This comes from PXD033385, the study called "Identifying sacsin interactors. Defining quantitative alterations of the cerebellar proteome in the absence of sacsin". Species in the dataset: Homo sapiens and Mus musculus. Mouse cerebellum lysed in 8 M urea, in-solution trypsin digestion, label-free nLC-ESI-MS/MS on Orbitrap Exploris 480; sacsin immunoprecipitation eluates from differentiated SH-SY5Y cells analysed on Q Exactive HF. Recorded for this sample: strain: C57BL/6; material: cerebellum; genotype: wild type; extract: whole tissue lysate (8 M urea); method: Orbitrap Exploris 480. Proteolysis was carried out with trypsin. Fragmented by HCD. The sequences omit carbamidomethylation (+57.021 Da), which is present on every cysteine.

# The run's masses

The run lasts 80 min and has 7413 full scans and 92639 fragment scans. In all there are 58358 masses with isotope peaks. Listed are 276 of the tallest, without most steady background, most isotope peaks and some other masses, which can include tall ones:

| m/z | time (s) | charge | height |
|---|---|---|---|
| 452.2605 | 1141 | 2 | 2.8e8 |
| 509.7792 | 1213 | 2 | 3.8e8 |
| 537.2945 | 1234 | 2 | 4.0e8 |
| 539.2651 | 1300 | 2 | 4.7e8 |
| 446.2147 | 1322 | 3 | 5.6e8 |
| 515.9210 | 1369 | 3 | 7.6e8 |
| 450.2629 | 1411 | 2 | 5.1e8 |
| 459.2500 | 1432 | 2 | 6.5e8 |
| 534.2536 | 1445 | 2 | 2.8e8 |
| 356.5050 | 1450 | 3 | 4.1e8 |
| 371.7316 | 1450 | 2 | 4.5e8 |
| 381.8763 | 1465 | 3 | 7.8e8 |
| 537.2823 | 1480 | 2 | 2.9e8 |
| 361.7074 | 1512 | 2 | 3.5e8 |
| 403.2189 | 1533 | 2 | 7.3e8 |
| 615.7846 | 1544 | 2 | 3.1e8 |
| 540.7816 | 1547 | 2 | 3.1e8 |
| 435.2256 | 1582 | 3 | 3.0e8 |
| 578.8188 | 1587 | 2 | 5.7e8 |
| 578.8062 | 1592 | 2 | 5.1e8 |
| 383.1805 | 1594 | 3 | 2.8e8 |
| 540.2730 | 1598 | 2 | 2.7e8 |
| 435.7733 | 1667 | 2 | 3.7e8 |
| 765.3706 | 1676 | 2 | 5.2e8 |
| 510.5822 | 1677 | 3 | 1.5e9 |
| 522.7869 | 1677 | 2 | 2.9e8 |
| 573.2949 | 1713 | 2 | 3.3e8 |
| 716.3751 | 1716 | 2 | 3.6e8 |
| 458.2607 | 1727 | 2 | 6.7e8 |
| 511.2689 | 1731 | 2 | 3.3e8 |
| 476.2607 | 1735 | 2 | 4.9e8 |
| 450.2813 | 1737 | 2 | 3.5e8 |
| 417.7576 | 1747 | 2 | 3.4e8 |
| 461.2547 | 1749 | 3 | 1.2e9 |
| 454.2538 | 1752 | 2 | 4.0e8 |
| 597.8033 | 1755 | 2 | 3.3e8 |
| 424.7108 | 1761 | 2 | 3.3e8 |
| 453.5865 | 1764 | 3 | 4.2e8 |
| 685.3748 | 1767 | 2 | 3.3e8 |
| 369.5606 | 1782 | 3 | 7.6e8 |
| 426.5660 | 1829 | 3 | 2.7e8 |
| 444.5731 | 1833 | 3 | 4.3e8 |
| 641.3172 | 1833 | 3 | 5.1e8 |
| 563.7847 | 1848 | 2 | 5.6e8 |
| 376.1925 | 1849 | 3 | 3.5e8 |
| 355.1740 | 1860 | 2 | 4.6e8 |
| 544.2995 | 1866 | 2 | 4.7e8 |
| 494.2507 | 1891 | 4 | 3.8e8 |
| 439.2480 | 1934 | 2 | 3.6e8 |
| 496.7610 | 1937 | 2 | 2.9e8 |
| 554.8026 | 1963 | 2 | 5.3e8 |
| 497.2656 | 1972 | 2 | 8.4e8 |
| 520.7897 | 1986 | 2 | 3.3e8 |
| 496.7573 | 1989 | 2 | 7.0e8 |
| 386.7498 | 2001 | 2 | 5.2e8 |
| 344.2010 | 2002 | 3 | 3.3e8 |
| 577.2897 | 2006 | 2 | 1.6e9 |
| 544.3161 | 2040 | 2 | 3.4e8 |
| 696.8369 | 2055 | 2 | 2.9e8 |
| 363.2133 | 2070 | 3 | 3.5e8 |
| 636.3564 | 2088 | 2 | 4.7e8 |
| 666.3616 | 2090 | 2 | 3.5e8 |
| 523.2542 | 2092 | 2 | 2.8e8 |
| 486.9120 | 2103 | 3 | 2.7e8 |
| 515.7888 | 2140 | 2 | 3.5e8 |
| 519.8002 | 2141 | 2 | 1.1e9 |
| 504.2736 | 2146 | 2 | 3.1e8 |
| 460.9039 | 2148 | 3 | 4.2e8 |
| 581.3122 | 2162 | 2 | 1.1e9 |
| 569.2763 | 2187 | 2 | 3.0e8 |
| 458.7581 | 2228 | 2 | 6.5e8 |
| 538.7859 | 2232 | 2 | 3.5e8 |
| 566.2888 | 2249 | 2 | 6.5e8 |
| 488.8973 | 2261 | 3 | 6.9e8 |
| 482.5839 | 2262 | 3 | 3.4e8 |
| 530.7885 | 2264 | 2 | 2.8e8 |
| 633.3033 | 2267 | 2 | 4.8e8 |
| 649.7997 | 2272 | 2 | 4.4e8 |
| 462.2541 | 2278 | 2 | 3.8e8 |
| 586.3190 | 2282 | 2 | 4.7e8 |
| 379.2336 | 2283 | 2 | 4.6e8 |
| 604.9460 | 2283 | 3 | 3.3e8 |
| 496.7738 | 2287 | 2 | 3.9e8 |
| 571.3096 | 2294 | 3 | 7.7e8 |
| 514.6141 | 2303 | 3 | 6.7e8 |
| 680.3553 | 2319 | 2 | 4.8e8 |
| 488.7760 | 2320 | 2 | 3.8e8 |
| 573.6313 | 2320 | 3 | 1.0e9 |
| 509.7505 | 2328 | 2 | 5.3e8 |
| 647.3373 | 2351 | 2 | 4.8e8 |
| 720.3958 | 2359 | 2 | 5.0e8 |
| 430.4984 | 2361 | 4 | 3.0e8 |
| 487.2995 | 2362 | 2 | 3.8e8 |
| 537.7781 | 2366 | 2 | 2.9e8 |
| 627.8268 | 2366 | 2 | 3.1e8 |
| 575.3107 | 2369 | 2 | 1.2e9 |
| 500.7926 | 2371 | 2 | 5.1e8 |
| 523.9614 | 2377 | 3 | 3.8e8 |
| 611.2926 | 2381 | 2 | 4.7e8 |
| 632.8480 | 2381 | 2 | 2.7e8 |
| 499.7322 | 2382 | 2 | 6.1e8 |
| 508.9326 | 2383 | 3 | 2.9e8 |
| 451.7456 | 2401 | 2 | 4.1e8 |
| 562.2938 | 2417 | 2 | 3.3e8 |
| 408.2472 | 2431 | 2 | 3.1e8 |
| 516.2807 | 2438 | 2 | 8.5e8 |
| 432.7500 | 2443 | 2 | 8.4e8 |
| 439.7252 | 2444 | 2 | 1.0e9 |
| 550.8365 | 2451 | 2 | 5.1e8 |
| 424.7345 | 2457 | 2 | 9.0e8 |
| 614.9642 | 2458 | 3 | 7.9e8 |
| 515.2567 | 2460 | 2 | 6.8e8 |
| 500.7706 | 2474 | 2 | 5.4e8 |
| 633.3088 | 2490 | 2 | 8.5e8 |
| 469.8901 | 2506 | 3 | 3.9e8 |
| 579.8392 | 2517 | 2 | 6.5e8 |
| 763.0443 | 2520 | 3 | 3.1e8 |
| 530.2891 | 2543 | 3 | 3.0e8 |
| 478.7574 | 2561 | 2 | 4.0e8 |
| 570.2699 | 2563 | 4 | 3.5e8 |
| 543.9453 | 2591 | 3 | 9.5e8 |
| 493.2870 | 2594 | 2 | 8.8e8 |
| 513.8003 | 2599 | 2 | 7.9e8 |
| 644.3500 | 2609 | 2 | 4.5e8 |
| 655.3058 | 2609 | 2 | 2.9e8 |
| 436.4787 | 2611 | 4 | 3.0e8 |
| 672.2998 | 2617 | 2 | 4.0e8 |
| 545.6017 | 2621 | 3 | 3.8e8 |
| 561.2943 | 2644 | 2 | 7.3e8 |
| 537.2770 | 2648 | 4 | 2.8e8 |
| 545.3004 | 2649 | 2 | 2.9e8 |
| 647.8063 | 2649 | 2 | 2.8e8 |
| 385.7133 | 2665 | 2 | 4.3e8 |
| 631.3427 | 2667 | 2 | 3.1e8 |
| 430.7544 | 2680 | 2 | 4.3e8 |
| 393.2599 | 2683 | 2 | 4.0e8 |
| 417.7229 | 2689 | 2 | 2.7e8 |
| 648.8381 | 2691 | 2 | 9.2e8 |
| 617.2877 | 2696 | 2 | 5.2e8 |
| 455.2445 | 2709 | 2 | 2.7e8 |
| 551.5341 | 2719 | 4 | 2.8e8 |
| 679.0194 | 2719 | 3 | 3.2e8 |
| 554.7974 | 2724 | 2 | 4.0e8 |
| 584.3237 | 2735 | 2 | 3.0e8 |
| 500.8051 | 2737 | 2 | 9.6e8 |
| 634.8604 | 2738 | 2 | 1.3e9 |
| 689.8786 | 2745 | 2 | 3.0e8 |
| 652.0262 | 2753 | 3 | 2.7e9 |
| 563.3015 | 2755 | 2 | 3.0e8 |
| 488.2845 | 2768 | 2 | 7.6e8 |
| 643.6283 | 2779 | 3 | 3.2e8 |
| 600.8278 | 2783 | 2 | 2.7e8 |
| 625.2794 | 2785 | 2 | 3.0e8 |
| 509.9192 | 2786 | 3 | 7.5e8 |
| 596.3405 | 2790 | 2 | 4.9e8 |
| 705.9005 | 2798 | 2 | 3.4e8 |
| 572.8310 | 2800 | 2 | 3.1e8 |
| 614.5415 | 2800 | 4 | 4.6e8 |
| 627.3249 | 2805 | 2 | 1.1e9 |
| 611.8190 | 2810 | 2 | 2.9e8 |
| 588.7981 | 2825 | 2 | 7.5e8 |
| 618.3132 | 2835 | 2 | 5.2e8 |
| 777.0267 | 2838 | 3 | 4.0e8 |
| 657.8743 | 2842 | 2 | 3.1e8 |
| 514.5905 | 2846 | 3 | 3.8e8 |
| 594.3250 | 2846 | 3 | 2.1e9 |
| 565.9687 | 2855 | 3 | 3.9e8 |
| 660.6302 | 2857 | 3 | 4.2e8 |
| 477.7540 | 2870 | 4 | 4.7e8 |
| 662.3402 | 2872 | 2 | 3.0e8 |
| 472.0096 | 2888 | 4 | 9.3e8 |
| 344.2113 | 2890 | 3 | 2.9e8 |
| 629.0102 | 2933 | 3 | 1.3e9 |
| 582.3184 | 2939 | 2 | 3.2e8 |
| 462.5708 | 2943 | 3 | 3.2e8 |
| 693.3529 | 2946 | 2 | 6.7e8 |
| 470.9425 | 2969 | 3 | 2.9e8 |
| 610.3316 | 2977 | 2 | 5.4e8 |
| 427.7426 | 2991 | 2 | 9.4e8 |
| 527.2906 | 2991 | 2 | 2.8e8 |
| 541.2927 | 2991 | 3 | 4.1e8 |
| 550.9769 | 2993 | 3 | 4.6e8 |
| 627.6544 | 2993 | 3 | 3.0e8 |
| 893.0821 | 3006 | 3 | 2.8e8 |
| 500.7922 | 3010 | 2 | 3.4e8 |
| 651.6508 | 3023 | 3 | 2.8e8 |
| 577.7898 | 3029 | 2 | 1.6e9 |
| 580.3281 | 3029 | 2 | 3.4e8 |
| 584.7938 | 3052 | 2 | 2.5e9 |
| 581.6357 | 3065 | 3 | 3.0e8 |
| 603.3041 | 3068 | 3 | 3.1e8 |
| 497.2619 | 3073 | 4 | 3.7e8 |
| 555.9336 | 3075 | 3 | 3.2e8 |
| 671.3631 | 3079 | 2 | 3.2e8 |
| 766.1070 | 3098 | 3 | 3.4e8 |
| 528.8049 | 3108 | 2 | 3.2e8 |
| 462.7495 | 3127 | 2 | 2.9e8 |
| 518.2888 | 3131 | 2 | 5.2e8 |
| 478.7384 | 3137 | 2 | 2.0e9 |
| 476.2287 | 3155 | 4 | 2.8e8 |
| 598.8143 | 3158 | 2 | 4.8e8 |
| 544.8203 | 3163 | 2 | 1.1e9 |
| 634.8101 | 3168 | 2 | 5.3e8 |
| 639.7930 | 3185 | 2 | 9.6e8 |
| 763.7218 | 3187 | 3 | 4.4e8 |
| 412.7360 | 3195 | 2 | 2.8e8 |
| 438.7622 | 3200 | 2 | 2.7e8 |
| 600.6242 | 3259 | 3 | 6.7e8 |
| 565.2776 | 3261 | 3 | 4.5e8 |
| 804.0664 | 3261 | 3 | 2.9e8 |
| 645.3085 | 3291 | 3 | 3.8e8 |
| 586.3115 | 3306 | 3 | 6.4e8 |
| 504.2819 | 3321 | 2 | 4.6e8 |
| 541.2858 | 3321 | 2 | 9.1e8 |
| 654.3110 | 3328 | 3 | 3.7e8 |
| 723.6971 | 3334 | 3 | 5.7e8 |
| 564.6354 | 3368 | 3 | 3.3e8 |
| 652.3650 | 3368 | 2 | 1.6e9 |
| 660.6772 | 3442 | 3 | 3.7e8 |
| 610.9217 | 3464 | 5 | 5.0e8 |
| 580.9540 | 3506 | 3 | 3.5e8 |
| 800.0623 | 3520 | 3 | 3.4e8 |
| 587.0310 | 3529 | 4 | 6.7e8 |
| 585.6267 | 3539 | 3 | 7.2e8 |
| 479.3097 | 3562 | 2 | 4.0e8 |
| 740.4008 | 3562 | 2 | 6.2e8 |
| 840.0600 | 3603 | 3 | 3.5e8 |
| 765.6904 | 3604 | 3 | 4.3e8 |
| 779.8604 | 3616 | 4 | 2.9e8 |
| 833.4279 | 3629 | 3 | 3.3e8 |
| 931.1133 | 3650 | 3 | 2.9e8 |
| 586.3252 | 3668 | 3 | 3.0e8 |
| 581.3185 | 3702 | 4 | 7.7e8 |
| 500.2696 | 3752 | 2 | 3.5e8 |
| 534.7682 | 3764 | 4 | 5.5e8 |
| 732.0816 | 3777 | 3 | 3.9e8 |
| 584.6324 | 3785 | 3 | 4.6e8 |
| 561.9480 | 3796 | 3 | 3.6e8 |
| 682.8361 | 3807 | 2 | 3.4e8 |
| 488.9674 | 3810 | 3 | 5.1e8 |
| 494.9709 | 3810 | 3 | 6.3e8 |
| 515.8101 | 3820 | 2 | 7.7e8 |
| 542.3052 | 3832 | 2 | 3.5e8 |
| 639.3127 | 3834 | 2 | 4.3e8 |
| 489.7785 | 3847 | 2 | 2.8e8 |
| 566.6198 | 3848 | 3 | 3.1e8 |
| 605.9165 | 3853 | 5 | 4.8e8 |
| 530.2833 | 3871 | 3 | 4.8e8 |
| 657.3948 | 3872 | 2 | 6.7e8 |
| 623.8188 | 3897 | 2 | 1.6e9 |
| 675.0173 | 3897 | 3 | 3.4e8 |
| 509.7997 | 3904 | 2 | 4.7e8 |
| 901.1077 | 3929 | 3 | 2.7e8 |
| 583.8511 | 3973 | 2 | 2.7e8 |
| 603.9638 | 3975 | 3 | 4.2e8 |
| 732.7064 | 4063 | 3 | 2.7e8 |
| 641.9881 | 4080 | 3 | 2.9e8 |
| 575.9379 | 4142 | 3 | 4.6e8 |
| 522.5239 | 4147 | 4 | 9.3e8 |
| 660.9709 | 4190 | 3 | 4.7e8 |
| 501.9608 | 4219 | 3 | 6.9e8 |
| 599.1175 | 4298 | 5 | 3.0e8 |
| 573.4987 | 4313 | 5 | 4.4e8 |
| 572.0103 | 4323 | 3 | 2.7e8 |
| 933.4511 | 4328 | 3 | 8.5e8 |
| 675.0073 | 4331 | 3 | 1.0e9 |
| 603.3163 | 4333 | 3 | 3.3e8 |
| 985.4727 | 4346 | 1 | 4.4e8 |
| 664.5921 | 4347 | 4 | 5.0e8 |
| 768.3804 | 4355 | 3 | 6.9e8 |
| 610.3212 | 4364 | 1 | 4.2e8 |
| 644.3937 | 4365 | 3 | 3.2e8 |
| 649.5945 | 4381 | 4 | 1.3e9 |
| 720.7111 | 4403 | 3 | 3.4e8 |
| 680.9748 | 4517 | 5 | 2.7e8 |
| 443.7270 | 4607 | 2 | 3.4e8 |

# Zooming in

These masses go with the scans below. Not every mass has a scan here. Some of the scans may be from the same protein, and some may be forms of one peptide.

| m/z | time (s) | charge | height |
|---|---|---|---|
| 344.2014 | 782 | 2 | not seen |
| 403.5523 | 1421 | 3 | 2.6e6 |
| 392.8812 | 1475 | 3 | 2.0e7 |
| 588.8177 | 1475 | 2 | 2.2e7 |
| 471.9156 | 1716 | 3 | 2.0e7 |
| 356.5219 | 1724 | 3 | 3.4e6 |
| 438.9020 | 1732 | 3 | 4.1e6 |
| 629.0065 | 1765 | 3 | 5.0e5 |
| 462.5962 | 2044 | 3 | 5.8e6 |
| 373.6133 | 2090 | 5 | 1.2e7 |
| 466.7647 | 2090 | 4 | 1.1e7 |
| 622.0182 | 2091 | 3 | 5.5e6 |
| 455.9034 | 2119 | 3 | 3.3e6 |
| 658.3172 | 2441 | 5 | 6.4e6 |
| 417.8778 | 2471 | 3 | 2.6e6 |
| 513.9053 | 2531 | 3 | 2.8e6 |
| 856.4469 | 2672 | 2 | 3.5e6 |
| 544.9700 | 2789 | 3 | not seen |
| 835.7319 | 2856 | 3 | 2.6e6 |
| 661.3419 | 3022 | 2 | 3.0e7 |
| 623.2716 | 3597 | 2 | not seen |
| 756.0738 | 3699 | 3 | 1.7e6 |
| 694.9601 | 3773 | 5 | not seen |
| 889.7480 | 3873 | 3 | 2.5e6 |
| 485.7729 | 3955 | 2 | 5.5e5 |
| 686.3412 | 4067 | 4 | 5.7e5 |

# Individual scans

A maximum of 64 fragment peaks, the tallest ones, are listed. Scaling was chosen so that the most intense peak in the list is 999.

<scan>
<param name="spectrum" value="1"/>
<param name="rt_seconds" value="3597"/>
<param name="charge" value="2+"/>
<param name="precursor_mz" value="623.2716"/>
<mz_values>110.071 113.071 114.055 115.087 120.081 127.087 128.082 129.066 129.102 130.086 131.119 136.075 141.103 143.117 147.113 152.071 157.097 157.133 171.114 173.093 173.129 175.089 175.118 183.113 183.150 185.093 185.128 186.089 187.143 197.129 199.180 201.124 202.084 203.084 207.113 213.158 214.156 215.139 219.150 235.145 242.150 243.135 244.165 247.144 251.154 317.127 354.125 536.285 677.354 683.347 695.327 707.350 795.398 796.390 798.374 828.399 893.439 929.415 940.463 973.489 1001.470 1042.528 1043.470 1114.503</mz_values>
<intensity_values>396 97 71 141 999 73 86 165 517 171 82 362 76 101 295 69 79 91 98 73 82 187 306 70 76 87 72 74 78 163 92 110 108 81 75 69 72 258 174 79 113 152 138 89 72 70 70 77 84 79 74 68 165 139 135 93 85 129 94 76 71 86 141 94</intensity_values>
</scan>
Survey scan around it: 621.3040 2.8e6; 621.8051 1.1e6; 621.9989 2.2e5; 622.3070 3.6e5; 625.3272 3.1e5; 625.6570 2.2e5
Peptide matches: {"MANMDFVFDR": 0.99}
Explained peaks: 120.081 imm. F | 175.089 a2 | 175.118 y1 | 203.084 b2 | 317.127 b3 | 536.285 y4 | 683.347 y5 | 798.374 y6 | 929.415 y7 | 1114.503 y9

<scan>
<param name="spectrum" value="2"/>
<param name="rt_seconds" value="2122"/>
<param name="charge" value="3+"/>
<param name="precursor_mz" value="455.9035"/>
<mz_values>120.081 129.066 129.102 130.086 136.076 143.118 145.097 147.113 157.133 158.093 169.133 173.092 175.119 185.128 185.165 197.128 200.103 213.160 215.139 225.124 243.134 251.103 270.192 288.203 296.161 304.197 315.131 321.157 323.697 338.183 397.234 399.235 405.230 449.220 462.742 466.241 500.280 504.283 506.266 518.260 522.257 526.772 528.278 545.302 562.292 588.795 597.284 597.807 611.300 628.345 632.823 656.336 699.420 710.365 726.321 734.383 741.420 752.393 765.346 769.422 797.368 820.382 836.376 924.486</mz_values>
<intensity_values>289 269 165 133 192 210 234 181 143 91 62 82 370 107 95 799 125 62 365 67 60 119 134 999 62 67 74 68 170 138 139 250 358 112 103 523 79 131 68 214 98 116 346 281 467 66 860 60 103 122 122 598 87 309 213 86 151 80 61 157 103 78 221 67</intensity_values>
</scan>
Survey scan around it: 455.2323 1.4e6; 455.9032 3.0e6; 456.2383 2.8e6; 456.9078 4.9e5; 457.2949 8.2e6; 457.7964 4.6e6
Peptide matches: {"RLEEQLMQYR": 0.99}
Explained peaks: 136.076 imm. Y | 158.093 y1-NH3 | 175.119 y1 | 270.192 b2 | 321.157 y2-NH3 | 338.183 y2 | 399.235 b3 | 466.241 y3 | 500.280 a4 | 528.278 b4 | 597.284 y4 | 628.345 a5 | 656.336 b5 | 710.365 y5 | 752.393 b6-NH3 | 769.422 b6

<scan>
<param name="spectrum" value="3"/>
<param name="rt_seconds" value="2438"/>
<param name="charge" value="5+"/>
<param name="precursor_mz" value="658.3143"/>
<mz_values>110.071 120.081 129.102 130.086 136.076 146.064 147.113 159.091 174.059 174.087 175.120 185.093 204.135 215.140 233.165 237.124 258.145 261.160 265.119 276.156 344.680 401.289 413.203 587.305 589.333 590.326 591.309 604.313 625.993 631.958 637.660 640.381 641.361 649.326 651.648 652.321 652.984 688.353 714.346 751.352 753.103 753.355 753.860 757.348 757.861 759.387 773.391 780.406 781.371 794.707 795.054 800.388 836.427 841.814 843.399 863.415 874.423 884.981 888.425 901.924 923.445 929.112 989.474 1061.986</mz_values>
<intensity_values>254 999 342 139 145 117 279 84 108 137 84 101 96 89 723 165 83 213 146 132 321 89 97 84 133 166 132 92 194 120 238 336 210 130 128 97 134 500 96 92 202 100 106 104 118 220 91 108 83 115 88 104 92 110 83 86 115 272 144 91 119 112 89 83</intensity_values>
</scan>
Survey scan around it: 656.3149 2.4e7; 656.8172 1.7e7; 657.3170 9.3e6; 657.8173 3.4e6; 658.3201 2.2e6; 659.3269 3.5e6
Peptide matches: {"FLENYDAIRVTHETSAHEGQTEAPSIDEK": 0.90}
Explained peaks: 110.071 imm. H | 120.081 imm. F | 129.102 y1-H2O | 130.086 y1-NH3 | 136.076 imm. Y | 147.113 y1 | 185.093 internal-PS | 233.165 a2 | 258.145 y2-H2O | 261.160 b2 | 276.156 y2 | 344.680 y6++ | 413.203 internal-PSID | 688.353 y6 | 759.387 y7 | 874.423 y24+++ | 888.425 y8 | 989.474 y9

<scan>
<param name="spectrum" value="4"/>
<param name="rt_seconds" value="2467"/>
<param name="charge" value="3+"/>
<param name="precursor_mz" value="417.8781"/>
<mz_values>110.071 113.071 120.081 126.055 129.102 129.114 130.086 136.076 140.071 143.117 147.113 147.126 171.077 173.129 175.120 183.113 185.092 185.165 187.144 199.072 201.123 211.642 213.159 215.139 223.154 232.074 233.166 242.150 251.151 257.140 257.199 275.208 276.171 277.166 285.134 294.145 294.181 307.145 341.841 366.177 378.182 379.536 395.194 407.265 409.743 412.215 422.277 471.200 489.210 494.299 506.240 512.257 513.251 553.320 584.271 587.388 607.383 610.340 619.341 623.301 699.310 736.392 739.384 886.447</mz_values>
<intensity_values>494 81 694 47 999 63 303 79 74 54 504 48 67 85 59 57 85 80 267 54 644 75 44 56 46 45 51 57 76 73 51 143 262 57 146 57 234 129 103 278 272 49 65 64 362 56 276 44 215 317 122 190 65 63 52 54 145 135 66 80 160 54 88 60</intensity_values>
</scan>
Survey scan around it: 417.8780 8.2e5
Peptide matches: {"DLHFEGMFKK": 0.99}
Explained peaks: 110.071 imm. H | 120.081 imm. F | 129.102 y1-H2O | 130.086 y1-NH3 | 147.113 y1 | 201.123 a2 | 211.642 y3++ | 223.154 internal-LH-CO | 251.151 internal-LH | 257.140 internal-HF-CO | 257.199 y2-H2O | 275.208 y2 | 276.171 internal-FK | 277.166 y4++ | 285.134 internal-HF | 341.841 y8+++ | 366.177 b3 | 379.536 y9+++ | 422.277 y3 | 471.200 internal-HFEG | 489.210 b8++ | 512.257 y8++ | 513.251 b4 | 553.320 y4 | 610.340 y5 | 699.310 b6 | 739.384 y6 | 886.447 y7

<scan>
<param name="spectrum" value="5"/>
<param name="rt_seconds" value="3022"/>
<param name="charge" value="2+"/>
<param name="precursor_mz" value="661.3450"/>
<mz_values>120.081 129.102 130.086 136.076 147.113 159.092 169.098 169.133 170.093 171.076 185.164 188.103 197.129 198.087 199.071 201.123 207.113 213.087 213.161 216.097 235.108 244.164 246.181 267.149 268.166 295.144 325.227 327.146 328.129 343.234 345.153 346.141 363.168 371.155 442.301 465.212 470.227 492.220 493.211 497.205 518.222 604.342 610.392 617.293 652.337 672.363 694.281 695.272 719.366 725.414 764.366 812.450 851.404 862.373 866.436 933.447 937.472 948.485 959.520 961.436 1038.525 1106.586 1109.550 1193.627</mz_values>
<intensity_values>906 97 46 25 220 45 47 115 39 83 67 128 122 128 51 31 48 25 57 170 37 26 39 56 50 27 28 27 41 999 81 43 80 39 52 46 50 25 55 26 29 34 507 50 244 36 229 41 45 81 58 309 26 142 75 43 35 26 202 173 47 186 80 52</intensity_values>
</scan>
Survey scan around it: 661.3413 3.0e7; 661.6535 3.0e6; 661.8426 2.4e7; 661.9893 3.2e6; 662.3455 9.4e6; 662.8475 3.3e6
Peptide matches: {"QSFFSDPAVPVK": 0.99}
Explained peaks: 120.081 imm. F | 129.102 y1-H2O | 130.086 y1-NH3 | 147.113 y1 | 169.098 internal-PA | 169.133 internal-VP-CO | 188.103 a2 | 197.129 internal-VP | 198.087 b2-H2O | 199.071 b2-NH3 | 207.113 internal-SF-CO | 213.087 internal-DP | 216.097 b2 | 235.108 internal-SF | 246.181 y2 | 267.149 internal-FF-CO | 268.166 internal-PAV | 295.144 internal-FF | 343.234 y3 | 345.153 b3-H2O | 346.141 b3-NH3 | 363.168 b3 | 371.155 internal-SDPA | 442.301 y4 | 492.220 b4-H2O | 493.211 b4-NH3 | 497.205 internal-FFSD | 610.392 y6 | 652.337 precursor-H2O++ | 694.281 b6-H2O | 695.272 b6-NH3 | 725.414 y7 | 812.450 y8 | 862.373 b8-H2O | 959.520 y9 | 961.436 b9-H2O | 1106.586 y10 | 1193.627 y11
Probable co-eluting peptide: VLATAFDTTLGGR [z=2] - 213.161 b2 | 604.342 y6 | 719.366 y7 | 866.436 y8 | 937.472 y9 | 1038.525 y10 | 1109.550 y11

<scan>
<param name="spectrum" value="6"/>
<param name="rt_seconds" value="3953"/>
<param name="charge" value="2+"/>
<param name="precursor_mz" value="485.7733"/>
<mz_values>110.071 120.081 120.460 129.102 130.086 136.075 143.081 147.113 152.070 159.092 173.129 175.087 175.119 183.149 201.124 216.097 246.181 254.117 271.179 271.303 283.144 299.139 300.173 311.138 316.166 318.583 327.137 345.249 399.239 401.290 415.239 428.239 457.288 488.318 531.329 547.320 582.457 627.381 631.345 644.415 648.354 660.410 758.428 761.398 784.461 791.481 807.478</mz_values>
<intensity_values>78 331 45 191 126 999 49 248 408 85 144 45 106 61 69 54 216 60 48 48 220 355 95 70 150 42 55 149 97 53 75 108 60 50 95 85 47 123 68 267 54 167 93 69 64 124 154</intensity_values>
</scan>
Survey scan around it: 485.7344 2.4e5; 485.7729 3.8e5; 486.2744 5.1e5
Peptide matches: {"YFLW(ox)VVK": 0.70}
Explained peaks: 120.081 imm. F | 129.102 y1-H2O | 130.086 y1-NH3 | 136.075 imm. Y | 147.113 y1 | 159.092 imm. W | 246.181 y2 | 283.144 a2 | 311.138 b2 | 316.166 internal-LW(ox) | 345.249 y3 | 547.320 y4 | 660.410 y5 | 807.478 y6

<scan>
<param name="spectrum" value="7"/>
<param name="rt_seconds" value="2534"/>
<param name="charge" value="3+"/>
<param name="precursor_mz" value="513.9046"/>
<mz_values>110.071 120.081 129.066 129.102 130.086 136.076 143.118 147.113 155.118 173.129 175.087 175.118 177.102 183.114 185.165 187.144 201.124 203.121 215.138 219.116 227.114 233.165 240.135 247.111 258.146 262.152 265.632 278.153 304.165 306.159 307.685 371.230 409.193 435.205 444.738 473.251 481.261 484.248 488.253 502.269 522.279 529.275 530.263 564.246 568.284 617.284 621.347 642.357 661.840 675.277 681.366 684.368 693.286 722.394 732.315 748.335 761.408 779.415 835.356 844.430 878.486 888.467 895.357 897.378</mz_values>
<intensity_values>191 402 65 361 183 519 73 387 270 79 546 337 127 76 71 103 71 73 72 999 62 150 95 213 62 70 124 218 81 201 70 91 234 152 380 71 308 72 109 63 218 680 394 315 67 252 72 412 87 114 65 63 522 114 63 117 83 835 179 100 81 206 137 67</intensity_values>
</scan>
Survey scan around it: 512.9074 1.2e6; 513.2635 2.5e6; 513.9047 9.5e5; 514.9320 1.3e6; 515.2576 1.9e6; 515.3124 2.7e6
Peptide matches: {"FLEESVSMSPEER": 0.99}
Explained peaks: 120.081 imm. F | 175.118 y1 | 233.165 a2 | 265.632 y4++ | 304.165 y2 | 530.263 y4 | 617.284 y5 | 748.335 y6 | 835.356 y7
Probable co-eluting peptide: M(ox)VGTVIMMK [z=2] - 147.113 y1 | 247.111 b2 | 278.153 y2 | 409.193 y3 | 522.279 y4 | 621.347 y5 | 722.394 y6 | 779.415 y7 | 878.486 y8

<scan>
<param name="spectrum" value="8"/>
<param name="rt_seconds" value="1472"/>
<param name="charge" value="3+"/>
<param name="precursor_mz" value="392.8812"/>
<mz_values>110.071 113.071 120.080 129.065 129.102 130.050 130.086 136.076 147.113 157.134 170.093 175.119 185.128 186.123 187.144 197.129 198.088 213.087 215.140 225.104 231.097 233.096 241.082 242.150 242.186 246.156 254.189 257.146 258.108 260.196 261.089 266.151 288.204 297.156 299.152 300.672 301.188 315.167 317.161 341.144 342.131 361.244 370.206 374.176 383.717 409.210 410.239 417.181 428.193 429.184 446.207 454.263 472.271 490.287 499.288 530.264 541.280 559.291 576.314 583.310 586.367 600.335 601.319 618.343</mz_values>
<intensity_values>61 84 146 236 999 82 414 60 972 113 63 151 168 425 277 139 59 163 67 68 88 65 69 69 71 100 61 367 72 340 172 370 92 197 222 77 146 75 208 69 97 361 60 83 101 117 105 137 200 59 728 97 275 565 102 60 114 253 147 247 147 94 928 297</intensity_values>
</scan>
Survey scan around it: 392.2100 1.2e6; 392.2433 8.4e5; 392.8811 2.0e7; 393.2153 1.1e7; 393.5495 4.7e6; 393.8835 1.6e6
Peptide matches: {"GKMELQETIK": 0.99}
Explained peaks: 129.102 y1-H2O | 130.086 y1-NH3 | 147.113 y1 | 186.123 b2 | 187.144 internal-TI-CO | 197.129 internal-TI-H2O | 213.087 internal-ET-H2O | 215.140 internal-TI | 231.097 internal-ET | 233.096 internal-ME-CO | 242.150 internal-LQ | 242.186 y2-H2O | 258.108 internal-QE | 260.196 y2 | 261.089 internal-ME | 299.152 b3-H2O | 300.672 y5-H2O++ | 317.161 b3 | 361.244 y3 | 374.176 internal-MEL | 428.193 b4-H2O | 429.184 b4-NH3 | 446.207 b4 | 472.271 y4-H2O | 490.287 y4 | 541.280 b5-H2O | 559.291 b5 | 600.335 y5-H2O | 601.319 y5-NH3 | 618.343 y5

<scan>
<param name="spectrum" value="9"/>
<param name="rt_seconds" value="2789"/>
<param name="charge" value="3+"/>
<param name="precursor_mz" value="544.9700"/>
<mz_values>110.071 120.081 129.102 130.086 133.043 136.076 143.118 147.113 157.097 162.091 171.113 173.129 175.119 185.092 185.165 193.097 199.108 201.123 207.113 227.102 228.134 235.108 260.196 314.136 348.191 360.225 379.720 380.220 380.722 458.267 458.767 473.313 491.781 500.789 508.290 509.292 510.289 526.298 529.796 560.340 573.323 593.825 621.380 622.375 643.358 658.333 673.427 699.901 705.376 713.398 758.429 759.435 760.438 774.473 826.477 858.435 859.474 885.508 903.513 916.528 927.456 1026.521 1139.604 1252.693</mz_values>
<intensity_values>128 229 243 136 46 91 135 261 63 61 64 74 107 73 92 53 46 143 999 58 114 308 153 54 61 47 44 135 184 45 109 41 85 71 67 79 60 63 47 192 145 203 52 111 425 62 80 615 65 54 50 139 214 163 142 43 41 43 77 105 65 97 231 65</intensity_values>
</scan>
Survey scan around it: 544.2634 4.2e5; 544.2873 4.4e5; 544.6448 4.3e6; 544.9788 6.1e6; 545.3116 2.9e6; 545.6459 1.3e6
Peptide matches: {"SFLVQSRLEPSELK": 0.99}
Explained peaks: 120.081 imm. F | 129.102 y1-H2O | 130.086 y1-NH3 | 147.113 y1 | 157.097 internal-PS-CO | 185.092 internal-PS | 199.108 internal-EP-CO | 207.113 a2 | 227.102 internal-EP | 228.134 internal-VQ | 235.108 b2 | 260.196 y2 | 314.136 internal-EPS | 348.191 b3 | 360.225 internal-FLV | 529.796 y9++ | 573.323 y5 | 593.825 y10++ | 643.358 y11++ | 699.901 y12++

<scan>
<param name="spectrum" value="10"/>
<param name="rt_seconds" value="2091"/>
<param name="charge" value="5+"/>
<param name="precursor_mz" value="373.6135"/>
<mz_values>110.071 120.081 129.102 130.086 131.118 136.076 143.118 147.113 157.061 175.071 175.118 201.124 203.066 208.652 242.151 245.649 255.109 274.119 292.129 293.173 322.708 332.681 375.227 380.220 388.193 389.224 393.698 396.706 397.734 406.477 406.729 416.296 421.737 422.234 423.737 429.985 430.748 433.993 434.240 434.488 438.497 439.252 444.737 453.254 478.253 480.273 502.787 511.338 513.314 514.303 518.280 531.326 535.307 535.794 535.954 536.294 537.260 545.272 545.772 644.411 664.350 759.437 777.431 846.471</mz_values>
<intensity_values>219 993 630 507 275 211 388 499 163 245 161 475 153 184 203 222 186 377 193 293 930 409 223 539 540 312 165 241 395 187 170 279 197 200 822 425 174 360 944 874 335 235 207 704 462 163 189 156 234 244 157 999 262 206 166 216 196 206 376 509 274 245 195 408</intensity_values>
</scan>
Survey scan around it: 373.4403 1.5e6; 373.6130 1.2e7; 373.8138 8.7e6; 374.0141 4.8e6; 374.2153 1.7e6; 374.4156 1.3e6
Peptide matches: {"LQIRHEQISDLDRLK": 0.99}
Explained peaks: 110.071 imm. H | 129.102 y1-H2O | 130.086 y1-NH3 | 147.113 y1 | 175.071 internal-SD-CO | 201.124 internal-IS | 203.066 internal-SD | 208.652 y3++ | 242.151 b2 | 322.708 y5++ | 380.220 y6++ | 389.224 b6++ | 416.296 y3 | 423.737 y7++ | 444.737 b7-NH3++ | 453.254 b7++ | 480.273 y8++ | 511.338 b4 | 513.314 y4-H2O | 514.303 y4-NH3 | 531.326 y4 | 535.307 y9-H2O++ | 535.794 y9-NH3++ | 536.294 internal-IRHE | 644.411 y5 | 759.437 y6 | 777.431 b6 | 846.471 y7

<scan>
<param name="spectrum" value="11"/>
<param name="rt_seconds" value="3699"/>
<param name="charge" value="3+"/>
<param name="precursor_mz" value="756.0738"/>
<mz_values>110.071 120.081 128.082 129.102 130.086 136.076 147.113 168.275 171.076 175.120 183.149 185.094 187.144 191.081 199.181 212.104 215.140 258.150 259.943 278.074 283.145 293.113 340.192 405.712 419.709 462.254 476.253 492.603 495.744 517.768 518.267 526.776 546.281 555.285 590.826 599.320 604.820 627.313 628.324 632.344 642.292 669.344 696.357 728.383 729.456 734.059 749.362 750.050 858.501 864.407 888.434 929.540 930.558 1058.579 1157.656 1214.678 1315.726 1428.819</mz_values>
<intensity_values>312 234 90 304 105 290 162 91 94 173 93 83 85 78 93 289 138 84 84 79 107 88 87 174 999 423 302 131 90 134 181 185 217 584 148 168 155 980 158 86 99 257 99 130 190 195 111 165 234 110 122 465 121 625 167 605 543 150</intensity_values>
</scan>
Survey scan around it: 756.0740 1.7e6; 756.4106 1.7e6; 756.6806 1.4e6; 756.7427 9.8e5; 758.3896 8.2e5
Peptide matches: {"RWFHPNITGVEAENLLLTR": 0.99}
Explained peaks: 110.071 imm. H | 120.081 imm. F | 175.120 y1 | 187.144 internal-IT-CO | 212.104 internal-PN | 215.140 internal-IT | 419.709 b6++ | 462.254 a3 | 476.253 b7++ | 517.768 b8-H2O++ | 518.267 b8-NH3++ | 526.776 b8++ | 546.281 b9-H2O++ | 555.285 b9++ | 599.320 y11-NH3++ | 604.820 b10++ | 627.313 b4 | 669.344 b11++ | 696.357 b12-NH3++ | 729.456 y6 | 858.501 y7 | 929.540 y8 | 1058.579 y9 | 1157.656 y10 | 1214.678 y11 | 1315.726 y12 | 1428.819 y13

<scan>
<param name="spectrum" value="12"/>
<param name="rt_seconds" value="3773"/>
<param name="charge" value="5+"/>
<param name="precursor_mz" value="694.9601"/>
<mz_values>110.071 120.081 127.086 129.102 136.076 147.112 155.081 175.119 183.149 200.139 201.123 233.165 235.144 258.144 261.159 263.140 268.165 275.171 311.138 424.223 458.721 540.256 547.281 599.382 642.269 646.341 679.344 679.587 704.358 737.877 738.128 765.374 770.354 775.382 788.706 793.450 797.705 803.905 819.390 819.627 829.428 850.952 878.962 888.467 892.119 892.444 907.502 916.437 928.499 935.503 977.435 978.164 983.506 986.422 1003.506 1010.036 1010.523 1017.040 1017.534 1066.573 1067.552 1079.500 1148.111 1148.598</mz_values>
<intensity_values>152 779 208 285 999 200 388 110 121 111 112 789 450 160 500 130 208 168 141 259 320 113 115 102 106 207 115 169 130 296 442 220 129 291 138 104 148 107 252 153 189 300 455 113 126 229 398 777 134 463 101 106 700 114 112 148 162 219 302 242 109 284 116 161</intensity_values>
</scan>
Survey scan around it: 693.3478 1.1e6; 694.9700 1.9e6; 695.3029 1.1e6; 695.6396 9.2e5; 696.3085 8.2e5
Peptide matches: {"LFYVPQRPYMTLGTLRDQVIYPDGKEDQK": 0.90}
Explained peaks: 120.081 imm. F | 129.102 y1-H2O | 136.076 imm. Y | 147.112 y1 | 233.165 a2 | 235.144 internal-YV-CO | 258.144 y2-NH3 | 261.159 b2 | 263.140 internal-YV | 275.171 y2 | 311.138 internal-FY | 424.223 b3 | 458.721 y8++ | 540.256 y9++ | 642.269 internal-PDGKED | 704.358 y6 | 819.390 y7 | 916.437 y8 | 983.506 y25+++ | 1017.534 b17-H2O++ | 1079.500 y9

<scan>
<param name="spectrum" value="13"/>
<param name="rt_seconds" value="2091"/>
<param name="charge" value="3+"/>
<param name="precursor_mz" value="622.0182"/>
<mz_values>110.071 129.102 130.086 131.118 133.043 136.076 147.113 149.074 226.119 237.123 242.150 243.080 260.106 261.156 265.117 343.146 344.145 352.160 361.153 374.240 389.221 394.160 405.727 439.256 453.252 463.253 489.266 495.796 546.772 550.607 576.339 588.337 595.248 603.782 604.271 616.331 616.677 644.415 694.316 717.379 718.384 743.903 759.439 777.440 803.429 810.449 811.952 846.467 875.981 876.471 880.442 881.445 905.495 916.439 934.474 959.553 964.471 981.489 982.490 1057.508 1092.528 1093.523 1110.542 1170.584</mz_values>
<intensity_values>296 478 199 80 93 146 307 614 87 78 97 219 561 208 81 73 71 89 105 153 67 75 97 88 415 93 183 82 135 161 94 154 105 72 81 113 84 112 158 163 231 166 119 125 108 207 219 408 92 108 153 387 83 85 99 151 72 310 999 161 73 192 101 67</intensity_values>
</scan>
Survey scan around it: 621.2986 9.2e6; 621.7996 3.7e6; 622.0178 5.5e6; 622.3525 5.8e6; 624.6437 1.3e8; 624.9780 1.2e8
Same neutral mass as scan 10, in a different charge state and at about the same time. The peaks in common include that scan's b2, b6, b6++, b7++, y1, y5, y6 and y7.
Peptide matches: {"LQIRHEQISDLDRLK": 0.99}
Explained peaks: 110.071 imm. H | 129.102 y1-H2O | 130.086 y1-NH3 | 147.113 y1 | 242.150 b2 | 344.145 internal-DLD | 389.221 b6++ | 453.252 b7++ | 644.415 y5 | 759.439 y6 | 777.440 b6 | 811.952 y13++ | 846.467 y7 | 875.981 y14++ | 905.495 b7 | 959.553 y8
Probable co-eluting peptide: MQTYEVDLNK [z=2] - 260.106 b2 | 261.156 y2 | 361.153 b3 | 374.240 y3 | 489.266 y4 | 588.337 y5 | 717.379 y6 | 880.442 y7 | 981.489 y8

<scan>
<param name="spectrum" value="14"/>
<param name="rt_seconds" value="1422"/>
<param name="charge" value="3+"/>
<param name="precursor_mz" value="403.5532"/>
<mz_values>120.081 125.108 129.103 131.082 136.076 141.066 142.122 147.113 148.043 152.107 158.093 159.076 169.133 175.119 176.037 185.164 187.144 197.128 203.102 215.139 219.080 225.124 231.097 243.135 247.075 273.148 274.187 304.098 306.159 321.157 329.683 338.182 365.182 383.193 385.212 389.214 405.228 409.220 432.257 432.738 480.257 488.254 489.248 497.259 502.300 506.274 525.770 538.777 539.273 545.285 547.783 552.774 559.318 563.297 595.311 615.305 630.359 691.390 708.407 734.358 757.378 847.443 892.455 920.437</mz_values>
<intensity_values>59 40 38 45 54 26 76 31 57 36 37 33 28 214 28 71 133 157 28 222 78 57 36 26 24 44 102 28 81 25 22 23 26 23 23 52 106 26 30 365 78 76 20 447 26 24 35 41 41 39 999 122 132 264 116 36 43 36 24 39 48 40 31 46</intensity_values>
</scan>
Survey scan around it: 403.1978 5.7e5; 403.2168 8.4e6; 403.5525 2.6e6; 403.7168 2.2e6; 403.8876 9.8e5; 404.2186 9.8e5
Peptide matches: {"LTELRDAAYR isolated at M+1": 0.99}
Explained peaks: 136.076 imm. Y | 158.093 y1-NH3 | 175.119 y1 | 187.144 a2 | 197.128 b2-H2O | 203.102 internal-TE-CO | 215.139 b2 | 225.124 internal-EL-H2O | 231.097 internal-TE | 243.135 internal-EL | 321.157 y2-NH3 | 338.182 y2 | 409.220 y3 | 432.738 y7++ | 480.257 y4 | 488.254 y8-H2O++ | 497.259 y8++ | 538.777 y9-H2O++ | 539.273 y9-NH3++ | 547.783 y9++ | 734.358 y6-NH3 | 847.443 y7-NH3

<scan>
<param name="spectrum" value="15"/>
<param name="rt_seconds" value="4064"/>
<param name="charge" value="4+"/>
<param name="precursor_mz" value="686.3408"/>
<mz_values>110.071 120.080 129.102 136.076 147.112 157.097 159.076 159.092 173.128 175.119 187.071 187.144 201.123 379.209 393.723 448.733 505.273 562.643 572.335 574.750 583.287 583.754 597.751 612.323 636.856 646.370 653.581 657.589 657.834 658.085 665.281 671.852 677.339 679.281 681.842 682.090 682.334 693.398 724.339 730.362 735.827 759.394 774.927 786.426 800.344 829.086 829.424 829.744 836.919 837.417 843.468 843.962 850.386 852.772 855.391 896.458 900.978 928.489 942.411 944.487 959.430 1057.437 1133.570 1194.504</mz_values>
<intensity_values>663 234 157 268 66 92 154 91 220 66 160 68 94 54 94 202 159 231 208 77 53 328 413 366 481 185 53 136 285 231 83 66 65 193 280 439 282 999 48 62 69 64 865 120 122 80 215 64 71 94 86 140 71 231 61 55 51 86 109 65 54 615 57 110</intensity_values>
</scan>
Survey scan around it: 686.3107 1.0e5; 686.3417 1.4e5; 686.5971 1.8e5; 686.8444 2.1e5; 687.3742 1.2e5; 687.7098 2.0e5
Peptide matches: {"DAAYRFMSDHYLEVLREPAVFGR": 0.99}
Explained peaks: 110.071 imm. H | 120.080 imm. F | 136.076 imm. Y | 159.076 a2 | 175.119 y1 | 187.071 b2 | 379.209 y3 | 562.643 y14+++ | 572.335 y10++ | 597.751 b10++ | 636.856 y11++ | 646.370 y6 | 657.589 y22++++ | 657.834 y22++++ isotope | 658.085 y22++++ 2nd isotope | 679.281 b11++ | 681.842 precursor-H2O++++ | 682.090 precursor-NH3++++ | 682.334 precursor-NH3++++ isotope | 693.398 y12++ | 724.339 b6 | 735.827 b12++ | 774.927 y13++ | 800.344 b13++ | 829.086 y20+++ | 829.424 y20+++ isotope | 843.468 y14++ | 843.962 y14++ isotope | 852.772 y21+++ | 855.391 b7 | 900.978 y15++ | 942.411 b8 | 944.487 y16++ | 1057.437 b9 | 1194.504 b10

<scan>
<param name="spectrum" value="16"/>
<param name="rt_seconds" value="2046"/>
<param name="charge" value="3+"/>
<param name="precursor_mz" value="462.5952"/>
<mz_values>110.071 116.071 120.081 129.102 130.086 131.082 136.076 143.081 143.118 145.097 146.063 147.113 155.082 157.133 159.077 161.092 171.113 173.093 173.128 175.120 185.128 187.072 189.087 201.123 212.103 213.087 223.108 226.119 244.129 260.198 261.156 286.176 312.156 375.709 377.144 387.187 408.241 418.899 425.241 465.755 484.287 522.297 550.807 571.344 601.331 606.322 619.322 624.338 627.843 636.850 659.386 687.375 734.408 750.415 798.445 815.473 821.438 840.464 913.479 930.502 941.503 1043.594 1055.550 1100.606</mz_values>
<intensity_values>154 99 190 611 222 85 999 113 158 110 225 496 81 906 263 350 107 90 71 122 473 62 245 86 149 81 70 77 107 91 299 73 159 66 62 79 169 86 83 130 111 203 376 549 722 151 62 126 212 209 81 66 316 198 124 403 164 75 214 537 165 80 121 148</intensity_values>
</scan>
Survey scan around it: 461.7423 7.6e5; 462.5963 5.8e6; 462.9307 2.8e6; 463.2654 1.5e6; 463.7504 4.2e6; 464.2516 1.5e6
Peptide matches: {"LATGLDGVRIENK": 0.99}
Explained peaks: 129.102 y1-H2O | 130.086 y1-NH3 | 131.082 y2++ | 143.118 internal-GL-CO | 145.097 internal-AT-CO | 147.113 y1 | 155.082 internal-AT-H2O | 157.133 a2 | 159.077 internal-TG | 171.113 internal-GL | 173.093 internal-AT | 185.128 b2 | 244.129 y2-NH3 | 261.156 y2 | 286.176 b3 | 387.187 internal-TGLD | 408.241 y7++ | 465.755 y8++ | 522.297 y9++ | 550.807 y10++ | 601.331 y11++ | 627.843 y12-H2O++ | 636.850 y12++ | 659.386 y5 | 798.445 y7-NH3 | 815.473 y7 | 913.479 y8-NH3 | 930.502 y8 | 1043.594 y9 | 1100.606 y10

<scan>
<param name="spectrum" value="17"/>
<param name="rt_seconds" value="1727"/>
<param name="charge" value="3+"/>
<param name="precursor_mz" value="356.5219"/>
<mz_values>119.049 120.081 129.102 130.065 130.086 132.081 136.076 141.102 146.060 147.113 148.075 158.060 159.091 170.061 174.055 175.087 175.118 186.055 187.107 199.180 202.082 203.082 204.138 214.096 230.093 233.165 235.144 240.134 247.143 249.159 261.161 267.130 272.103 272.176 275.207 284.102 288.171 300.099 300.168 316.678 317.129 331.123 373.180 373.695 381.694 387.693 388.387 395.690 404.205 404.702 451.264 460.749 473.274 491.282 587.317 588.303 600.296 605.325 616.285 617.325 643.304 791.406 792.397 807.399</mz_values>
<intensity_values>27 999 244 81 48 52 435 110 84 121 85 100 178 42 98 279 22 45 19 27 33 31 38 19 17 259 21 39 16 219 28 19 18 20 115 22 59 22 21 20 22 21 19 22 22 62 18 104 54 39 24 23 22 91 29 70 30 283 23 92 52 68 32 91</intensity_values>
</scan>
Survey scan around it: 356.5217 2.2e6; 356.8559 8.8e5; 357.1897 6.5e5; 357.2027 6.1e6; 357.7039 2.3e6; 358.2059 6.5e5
Peptide matches: {"FITEKMGNK": 0.80}
Explained peaks: 120.081 imm. F | 129.102 y1-H2O | 130.086 y1-NH3 | 147.113 y1 | 233.165 a2 | 261.161 b2 | 300.168 y3-H2O | 395.690 b7-NH3++ | 404.205 b7++ | 460.749 y8++ | 807.399 b7

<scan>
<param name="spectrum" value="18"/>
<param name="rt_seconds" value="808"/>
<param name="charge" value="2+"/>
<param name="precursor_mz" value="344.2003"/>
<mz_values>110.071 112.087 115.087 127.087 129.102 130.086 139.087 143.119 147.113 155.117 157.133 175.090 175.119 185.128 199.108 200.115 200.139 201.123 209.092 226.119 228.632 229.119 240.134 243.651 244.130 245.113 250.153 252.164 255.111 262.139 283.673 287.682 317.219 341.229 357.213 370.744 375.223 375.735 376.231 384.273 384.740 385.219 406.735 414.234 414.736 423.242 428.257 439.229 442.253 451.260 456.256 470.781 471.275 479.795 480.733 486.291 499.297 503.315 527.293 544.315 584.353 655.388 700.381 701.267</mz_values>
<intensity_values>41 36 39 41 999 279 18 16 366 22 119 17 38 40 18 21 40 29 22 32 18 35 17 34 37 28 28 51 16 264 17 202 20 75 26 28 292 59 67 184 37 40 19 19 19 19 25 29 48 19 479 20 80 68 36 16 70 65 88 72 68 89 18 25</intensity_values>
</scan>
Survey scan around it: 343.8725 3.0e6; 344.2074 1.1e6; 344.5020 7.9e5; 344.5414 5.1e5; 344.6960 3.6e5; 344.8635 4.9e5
Peptide matches: no peptide assigned
Several fragments fit a peptide of similar m/z: ALRDAKLDK [z=3] - 147.113 y1 | 185.128 b2 | 262.139 y2 | 341.229 b3 | 375.223 y3 | 456.256 b4 | 527.293 b5 | 655.388 b6

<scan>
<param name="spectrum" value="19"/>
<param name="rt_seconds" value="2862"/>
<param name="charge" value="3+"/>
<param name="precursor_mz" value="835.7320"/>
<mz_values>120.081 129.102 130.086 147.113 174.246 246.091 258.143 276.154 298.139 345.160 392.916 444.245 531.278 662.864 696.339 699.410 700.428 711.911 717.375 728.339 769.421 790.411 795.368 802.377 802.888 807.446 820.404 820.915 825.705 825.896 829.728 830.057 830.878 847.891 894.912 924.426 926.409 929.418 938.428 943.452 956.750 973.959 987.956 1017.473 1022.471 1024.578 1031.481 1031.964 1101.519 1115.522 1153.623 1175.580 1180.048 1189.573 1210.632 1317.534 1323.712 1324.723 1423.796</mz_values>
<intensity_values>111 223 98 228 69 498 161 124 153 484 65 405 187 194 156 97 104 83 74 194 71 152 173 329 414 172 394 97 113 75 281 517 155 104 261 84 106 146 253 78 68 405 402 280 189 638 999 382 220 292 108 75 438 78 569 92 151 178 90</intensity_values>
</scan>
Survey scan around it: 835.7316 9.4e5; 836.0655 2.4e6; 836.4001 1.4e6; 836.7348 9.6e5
Peptide matches: {"RYFGGTEDRLSCFAQSVSPAEK": 0.90}
Explained peaks: 120.081 imm. F | 129.102 y1-H2O | 130.086 y1-NH3 | 147.113 y1 | 258.143 y2-H2O | 276.154 y2 | 298.139 internal-PAE | 444.245 y4 | 531.278 y5 | 717.375 y7 | 790.411 y14++ | 795.368 b13++ | 829.728 precursor-H2O+++ | 830.057 precursor-NH3+++ | 830.878 b14++ | 894.912 b15++ | 926.409 b8 | 929.418 b16-H2O++ | 938.428 b16++ | 987.956 b17++ | 1022.471 b18-H2O++ | 1031.481 b18++ | 1115.522 b20++ | 1180.048 b21++

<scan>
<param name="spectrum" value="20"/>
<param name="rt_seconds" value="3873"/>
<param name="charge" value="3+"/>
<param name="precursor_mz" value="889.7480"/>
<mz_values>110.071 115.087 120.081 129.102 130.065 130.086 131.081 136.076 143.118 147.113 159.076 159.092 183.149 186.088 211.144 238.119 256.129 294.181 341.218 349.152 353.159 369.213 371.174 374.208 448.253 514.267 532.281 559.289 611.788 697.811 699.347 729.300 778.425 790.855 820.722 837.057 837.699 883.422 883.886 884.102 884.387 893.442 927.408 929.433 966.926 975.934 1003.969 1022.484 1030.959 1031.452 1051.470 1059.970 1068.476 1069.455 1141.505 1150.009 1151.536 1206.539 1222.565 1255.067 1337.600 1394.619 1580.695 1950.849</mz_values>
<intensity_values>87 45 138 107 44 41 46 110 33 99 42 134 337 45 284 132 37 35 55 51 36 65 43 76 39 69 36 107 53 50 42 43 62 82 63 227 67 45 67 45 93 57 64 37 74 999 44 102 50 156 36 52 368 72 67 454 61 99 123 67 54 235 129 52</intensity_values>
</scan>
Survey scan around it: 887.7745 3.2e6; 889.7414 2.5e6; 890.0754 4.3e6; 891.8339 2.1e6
Peptide matches: {"GTPLYGQPSWWGDAEEDEQRAFK": 0.90}
Explained peaks: 120.081 imm. F | 129.102 y1-H2O | 130.086 y1-NH3 | 131.081 a2 | 136.076 imm. Y | 147.113 y1 | 159.076 b2 | 159.092 imm. W | 183.149 internal-PL-CO | 186.088 internal-GQ | 211.144 internal-PL | 238.119 b3-H2O | 256.129 b3 | 294.181 y2 | 341.218 a4 | 349.152 internal-YGQ | 353.159 internal-PSW-H2O | 369.213 b4 | 371.174 internal-PSW | 374.208 internal-PLY | 514.267 b5-H2O | 532.281 b5 | 559.289 internal-PLYGQ | 611.788 y10++ | 697.811 y12++ | 699.347 b7-H2O | 729.300 internal-PSWWGD | 778.425 y6 | 790.855 y13++ | 837.057 y21+++ | 883.422 b9-H2O | 883.886 y14++ | 884.387 y14++ isotope | 893.442 y7 | 927.408 y15++ | 966.926 y16-H2O++ | 975.934 y16++ | 1022.484 y8 | 1030.959 y17-H2O++ | 1031.452 y17-NH3++ | 1059.970 y18-NH3++ | 1068.476 y18++ | 1141.505 y19-NH3++ | 1150.009 y19++ | 1151.536 y9 | 1206.539 y20++ | 1222.565 y10 | 1255.067 y21++ | 1337.600 y11 | 1394.619 y12 | 1580.695 y13 | 1950.849 y16

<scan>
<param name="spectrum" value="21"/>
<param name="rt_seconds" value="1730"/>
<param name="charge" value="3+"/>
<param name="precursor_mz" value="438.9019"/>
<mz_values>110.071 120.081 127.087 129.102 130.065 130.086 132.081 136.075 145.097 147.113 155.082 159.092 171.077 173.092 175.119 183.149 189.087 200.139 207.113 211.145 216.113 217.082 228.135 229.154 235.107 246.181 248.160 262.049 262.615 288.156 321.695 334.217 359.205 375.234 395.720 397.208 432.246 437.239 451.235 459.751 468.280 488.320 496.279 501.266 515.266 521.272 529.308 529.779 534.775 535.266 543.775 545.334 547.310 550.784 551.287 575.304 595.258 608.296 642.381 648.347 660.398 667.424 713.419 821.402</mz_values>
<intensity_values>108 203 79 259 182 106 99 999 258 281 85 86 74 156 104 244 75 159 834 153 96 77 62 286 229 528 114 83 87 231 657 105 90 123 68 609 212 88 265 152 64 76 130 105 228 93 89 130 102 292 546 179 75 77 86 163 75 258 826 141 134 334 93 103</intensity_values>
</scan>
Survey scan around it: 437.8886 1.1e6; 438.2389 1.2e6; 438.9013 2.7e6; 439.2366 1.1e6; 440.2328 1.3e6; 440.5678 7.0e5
Peptide matches: {"RRFDPTQQGPI": 0.90}
Explained peaks: 120.081 imm. F | 211.145 y2-H2O | 229.154 y2 | 288.156 b4++ | 397.208 y4-NH3 | 451.235 b7++ | 515.266 b8++ | 534.775 b9-H2O++ | 535.266 b9-NH3++ | 543.775 b9++ | 547.310 a4 | 575.304 b4

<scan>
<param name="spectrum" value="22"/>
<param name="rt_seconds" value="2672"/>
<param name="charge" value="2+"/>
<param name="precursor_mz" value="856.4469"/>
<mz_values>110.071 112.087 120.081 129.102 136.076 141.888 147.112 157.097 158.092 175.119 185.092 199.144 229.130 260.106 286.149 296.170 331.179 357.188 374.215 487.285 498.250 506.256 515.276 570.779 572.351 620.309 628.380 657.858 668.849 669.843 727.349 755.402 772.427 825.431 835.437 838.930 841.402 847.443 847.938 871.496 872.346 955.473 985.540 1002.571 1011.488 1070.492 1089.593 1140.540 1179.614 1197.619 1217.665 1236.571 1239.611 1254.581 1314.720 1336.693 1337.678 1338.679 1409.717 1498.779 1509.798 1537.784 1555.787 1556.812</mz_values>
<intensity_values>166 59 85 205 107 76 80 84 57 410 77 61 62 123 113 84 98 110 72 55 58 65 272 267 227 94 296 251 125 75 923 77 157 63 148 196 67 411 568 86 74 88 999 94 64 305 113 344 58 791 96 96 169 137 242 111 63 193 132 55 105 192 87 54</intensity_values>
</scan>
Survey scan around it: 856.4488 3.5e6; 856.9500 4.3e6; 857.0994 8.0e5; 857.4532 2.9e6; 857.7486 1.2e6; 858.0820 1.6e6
Peptide matches: {"MAGVRPDNVAEVVAGAR": 0.99}
Explained peaks: 112.087 imm. R-NH3 | 129.102 internal-GV-CO | 157.097 internal-GV | 158.092 y1-NH3 | 175.119 y1 | 199.144 internal-VV | 229.130 y2-NH3 | 260.106 b3 | 286.149 y3-NH3 | 357.188 y4-NH3 | 374.215 y4 | 498.250 b5-NH3 | 506.256 b10++ | 515.276 b5 | 570.779 b11++ | 572.351 y6 | 620.309 b12++ | 668.849 y13-NH3++ | 669.843 b13++ | 727.349 b7 | 755.402 y15++ | 772.427 y8 | 841.402 b8 | 847.443 precursor-H2O++ | 847.938 precursor-NH3++ | 871.496 y9 | 985.540 y10 | 1011.488 b10 | 1140.540 b11 | 1179.614 y12-H2O | 1197.619 y12 | 1239.611 b12 | 1336.693 y13-NH3 | 1338.679 b13 | 1409.717 b14 | 1509.798 y15 | 1537.784 b16

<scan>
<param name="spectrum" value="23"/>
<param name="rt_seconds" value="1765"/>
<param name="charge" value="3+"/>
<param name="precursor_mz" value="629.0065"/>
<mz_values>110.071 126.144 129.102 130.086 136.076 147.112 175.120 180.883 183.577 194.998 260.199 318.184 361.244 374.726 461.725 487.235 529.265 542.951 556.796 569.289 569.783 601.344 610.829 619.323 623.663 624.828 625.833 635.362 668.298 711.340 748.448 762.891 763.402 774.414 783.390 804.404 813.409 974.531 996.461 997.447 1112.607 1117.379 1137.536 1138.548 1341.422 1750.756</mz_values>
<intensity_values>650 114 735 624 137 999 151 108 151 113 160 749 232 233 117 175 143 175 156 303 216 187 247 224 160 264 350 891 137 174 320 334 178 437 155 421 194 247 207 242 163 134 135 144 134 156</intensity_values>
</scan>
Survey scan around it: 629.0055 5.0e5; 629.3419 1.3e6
Peptide matches: {"RLIHDLPEHHFETLK": 0.99}
Explained peaks: 110.071 imm. H | 129.102 y1-H2O | 130.086 y1-NH3 | 147.112 y1 | 260.199 y2 | 318.184 b5++ | 361.244 y3 | 374.726 b6++ | 569.289 y9++ | 624.828 b10++ | 625.833 y10++ | 635.362 b5 | 748.448 b6 | 762.891 b12++ | 774.414 y6 | 804.404 b13-H2O++ | 813.409 b13++ | 974.531 b8

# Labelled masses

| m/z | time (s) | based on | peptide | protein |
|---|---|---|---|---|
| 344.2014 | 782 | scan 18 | unknown | - |
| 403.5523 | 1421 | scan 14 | LTELRDAAYR isolated at M+1 | Kbtbd11 |
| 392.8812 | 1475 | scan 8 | GKMELQETIK | Ndufa6 |
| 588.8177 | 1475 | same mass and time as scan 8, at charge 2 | GKMELQETIK | Ndufa6 |
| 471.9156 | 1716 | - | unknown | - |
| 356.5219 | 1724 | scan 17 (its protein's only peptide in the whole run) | FITEKMGNK (uncertain) | DNAH14, if the peptide is right (rests on one peptide) |
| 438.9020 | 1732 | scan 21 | RRFDPTQQGPI | Adam23 |
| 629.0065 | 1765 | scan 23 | RLIHDLPEHHFETLK | Arhgap21 |
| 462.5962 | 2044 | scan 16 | LATGLDGVRIENK | Opcml |
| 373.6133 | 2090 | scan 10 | LQIRHEQISDLDRLK | Tpp2 |
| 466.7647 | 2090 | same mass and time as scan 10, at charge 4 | LQIRHEQISDLDRLK | Tpp2 |
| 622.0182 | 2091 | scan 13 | LQIRHEQISDLDRLK | Tpp2 |
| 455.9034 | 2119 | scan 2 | RLEEQLMQYR | Golga3 |
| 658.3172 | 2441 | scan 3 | FLENYDAIRVTHETSAHEGQTEAPSIDEK | Uchl3 |
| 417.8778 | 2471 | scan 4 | DLHFEGMFKK | Emc3 |
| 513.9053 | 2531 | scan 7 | FLEESVSMSPEER | Uchl3 (or a close relative) |
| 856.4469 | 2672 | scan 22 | MAGVRPDNVAEVVAGAR | Kbtbd11 |
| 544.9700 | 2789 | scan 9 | SFLVQSRLEPSELK | Srrm2 |
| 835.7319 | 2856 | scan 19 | RYFGGTEDRLSCFAQSVSPAEK | Fscn1 |
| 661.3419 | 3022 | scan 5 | QSFFSDPAVPVK | Gabbr1 |
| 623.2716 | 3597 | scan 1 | MANMDFVFDR | Cmtr1 |
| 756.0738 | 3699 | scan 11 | RWFHPNITGVEAENLLLTR | Ptpn11 |
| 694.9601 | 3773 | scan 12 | LFYVPQRPYMTLGTLRDQVIYPDGKEDQK | Abcd3 |
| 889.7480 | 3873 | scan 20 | GTPLYGQPSWWGDAEEDEQRAFK | Cep170 |
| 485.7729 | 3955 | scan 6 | YFLW(ox)VVK (uncertain) | Grb2, if the peptide is right |
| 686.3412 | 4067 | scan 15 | DAAYRFMSDHYLEVLREPAVFGR | Kbtbd11 |

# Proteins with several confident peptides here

- Scans 3 and 7: 2 peptides of Ubiquitin carboxyl-terminal hydrolase isozyme L3 (Uchl3, Q9JKB1). These scans cover residues 122-134 and 137-165 of its 230 residues. 1 of the peptides could also come from a close relative.
- Scans 14, 15 and 22: 3 peptides of Kelch repeat and BTB domain-containing protein 11 (Kbtbd11, Q8BNW9). These scans cover residues 202-218 and 254-281 of its 633 residues.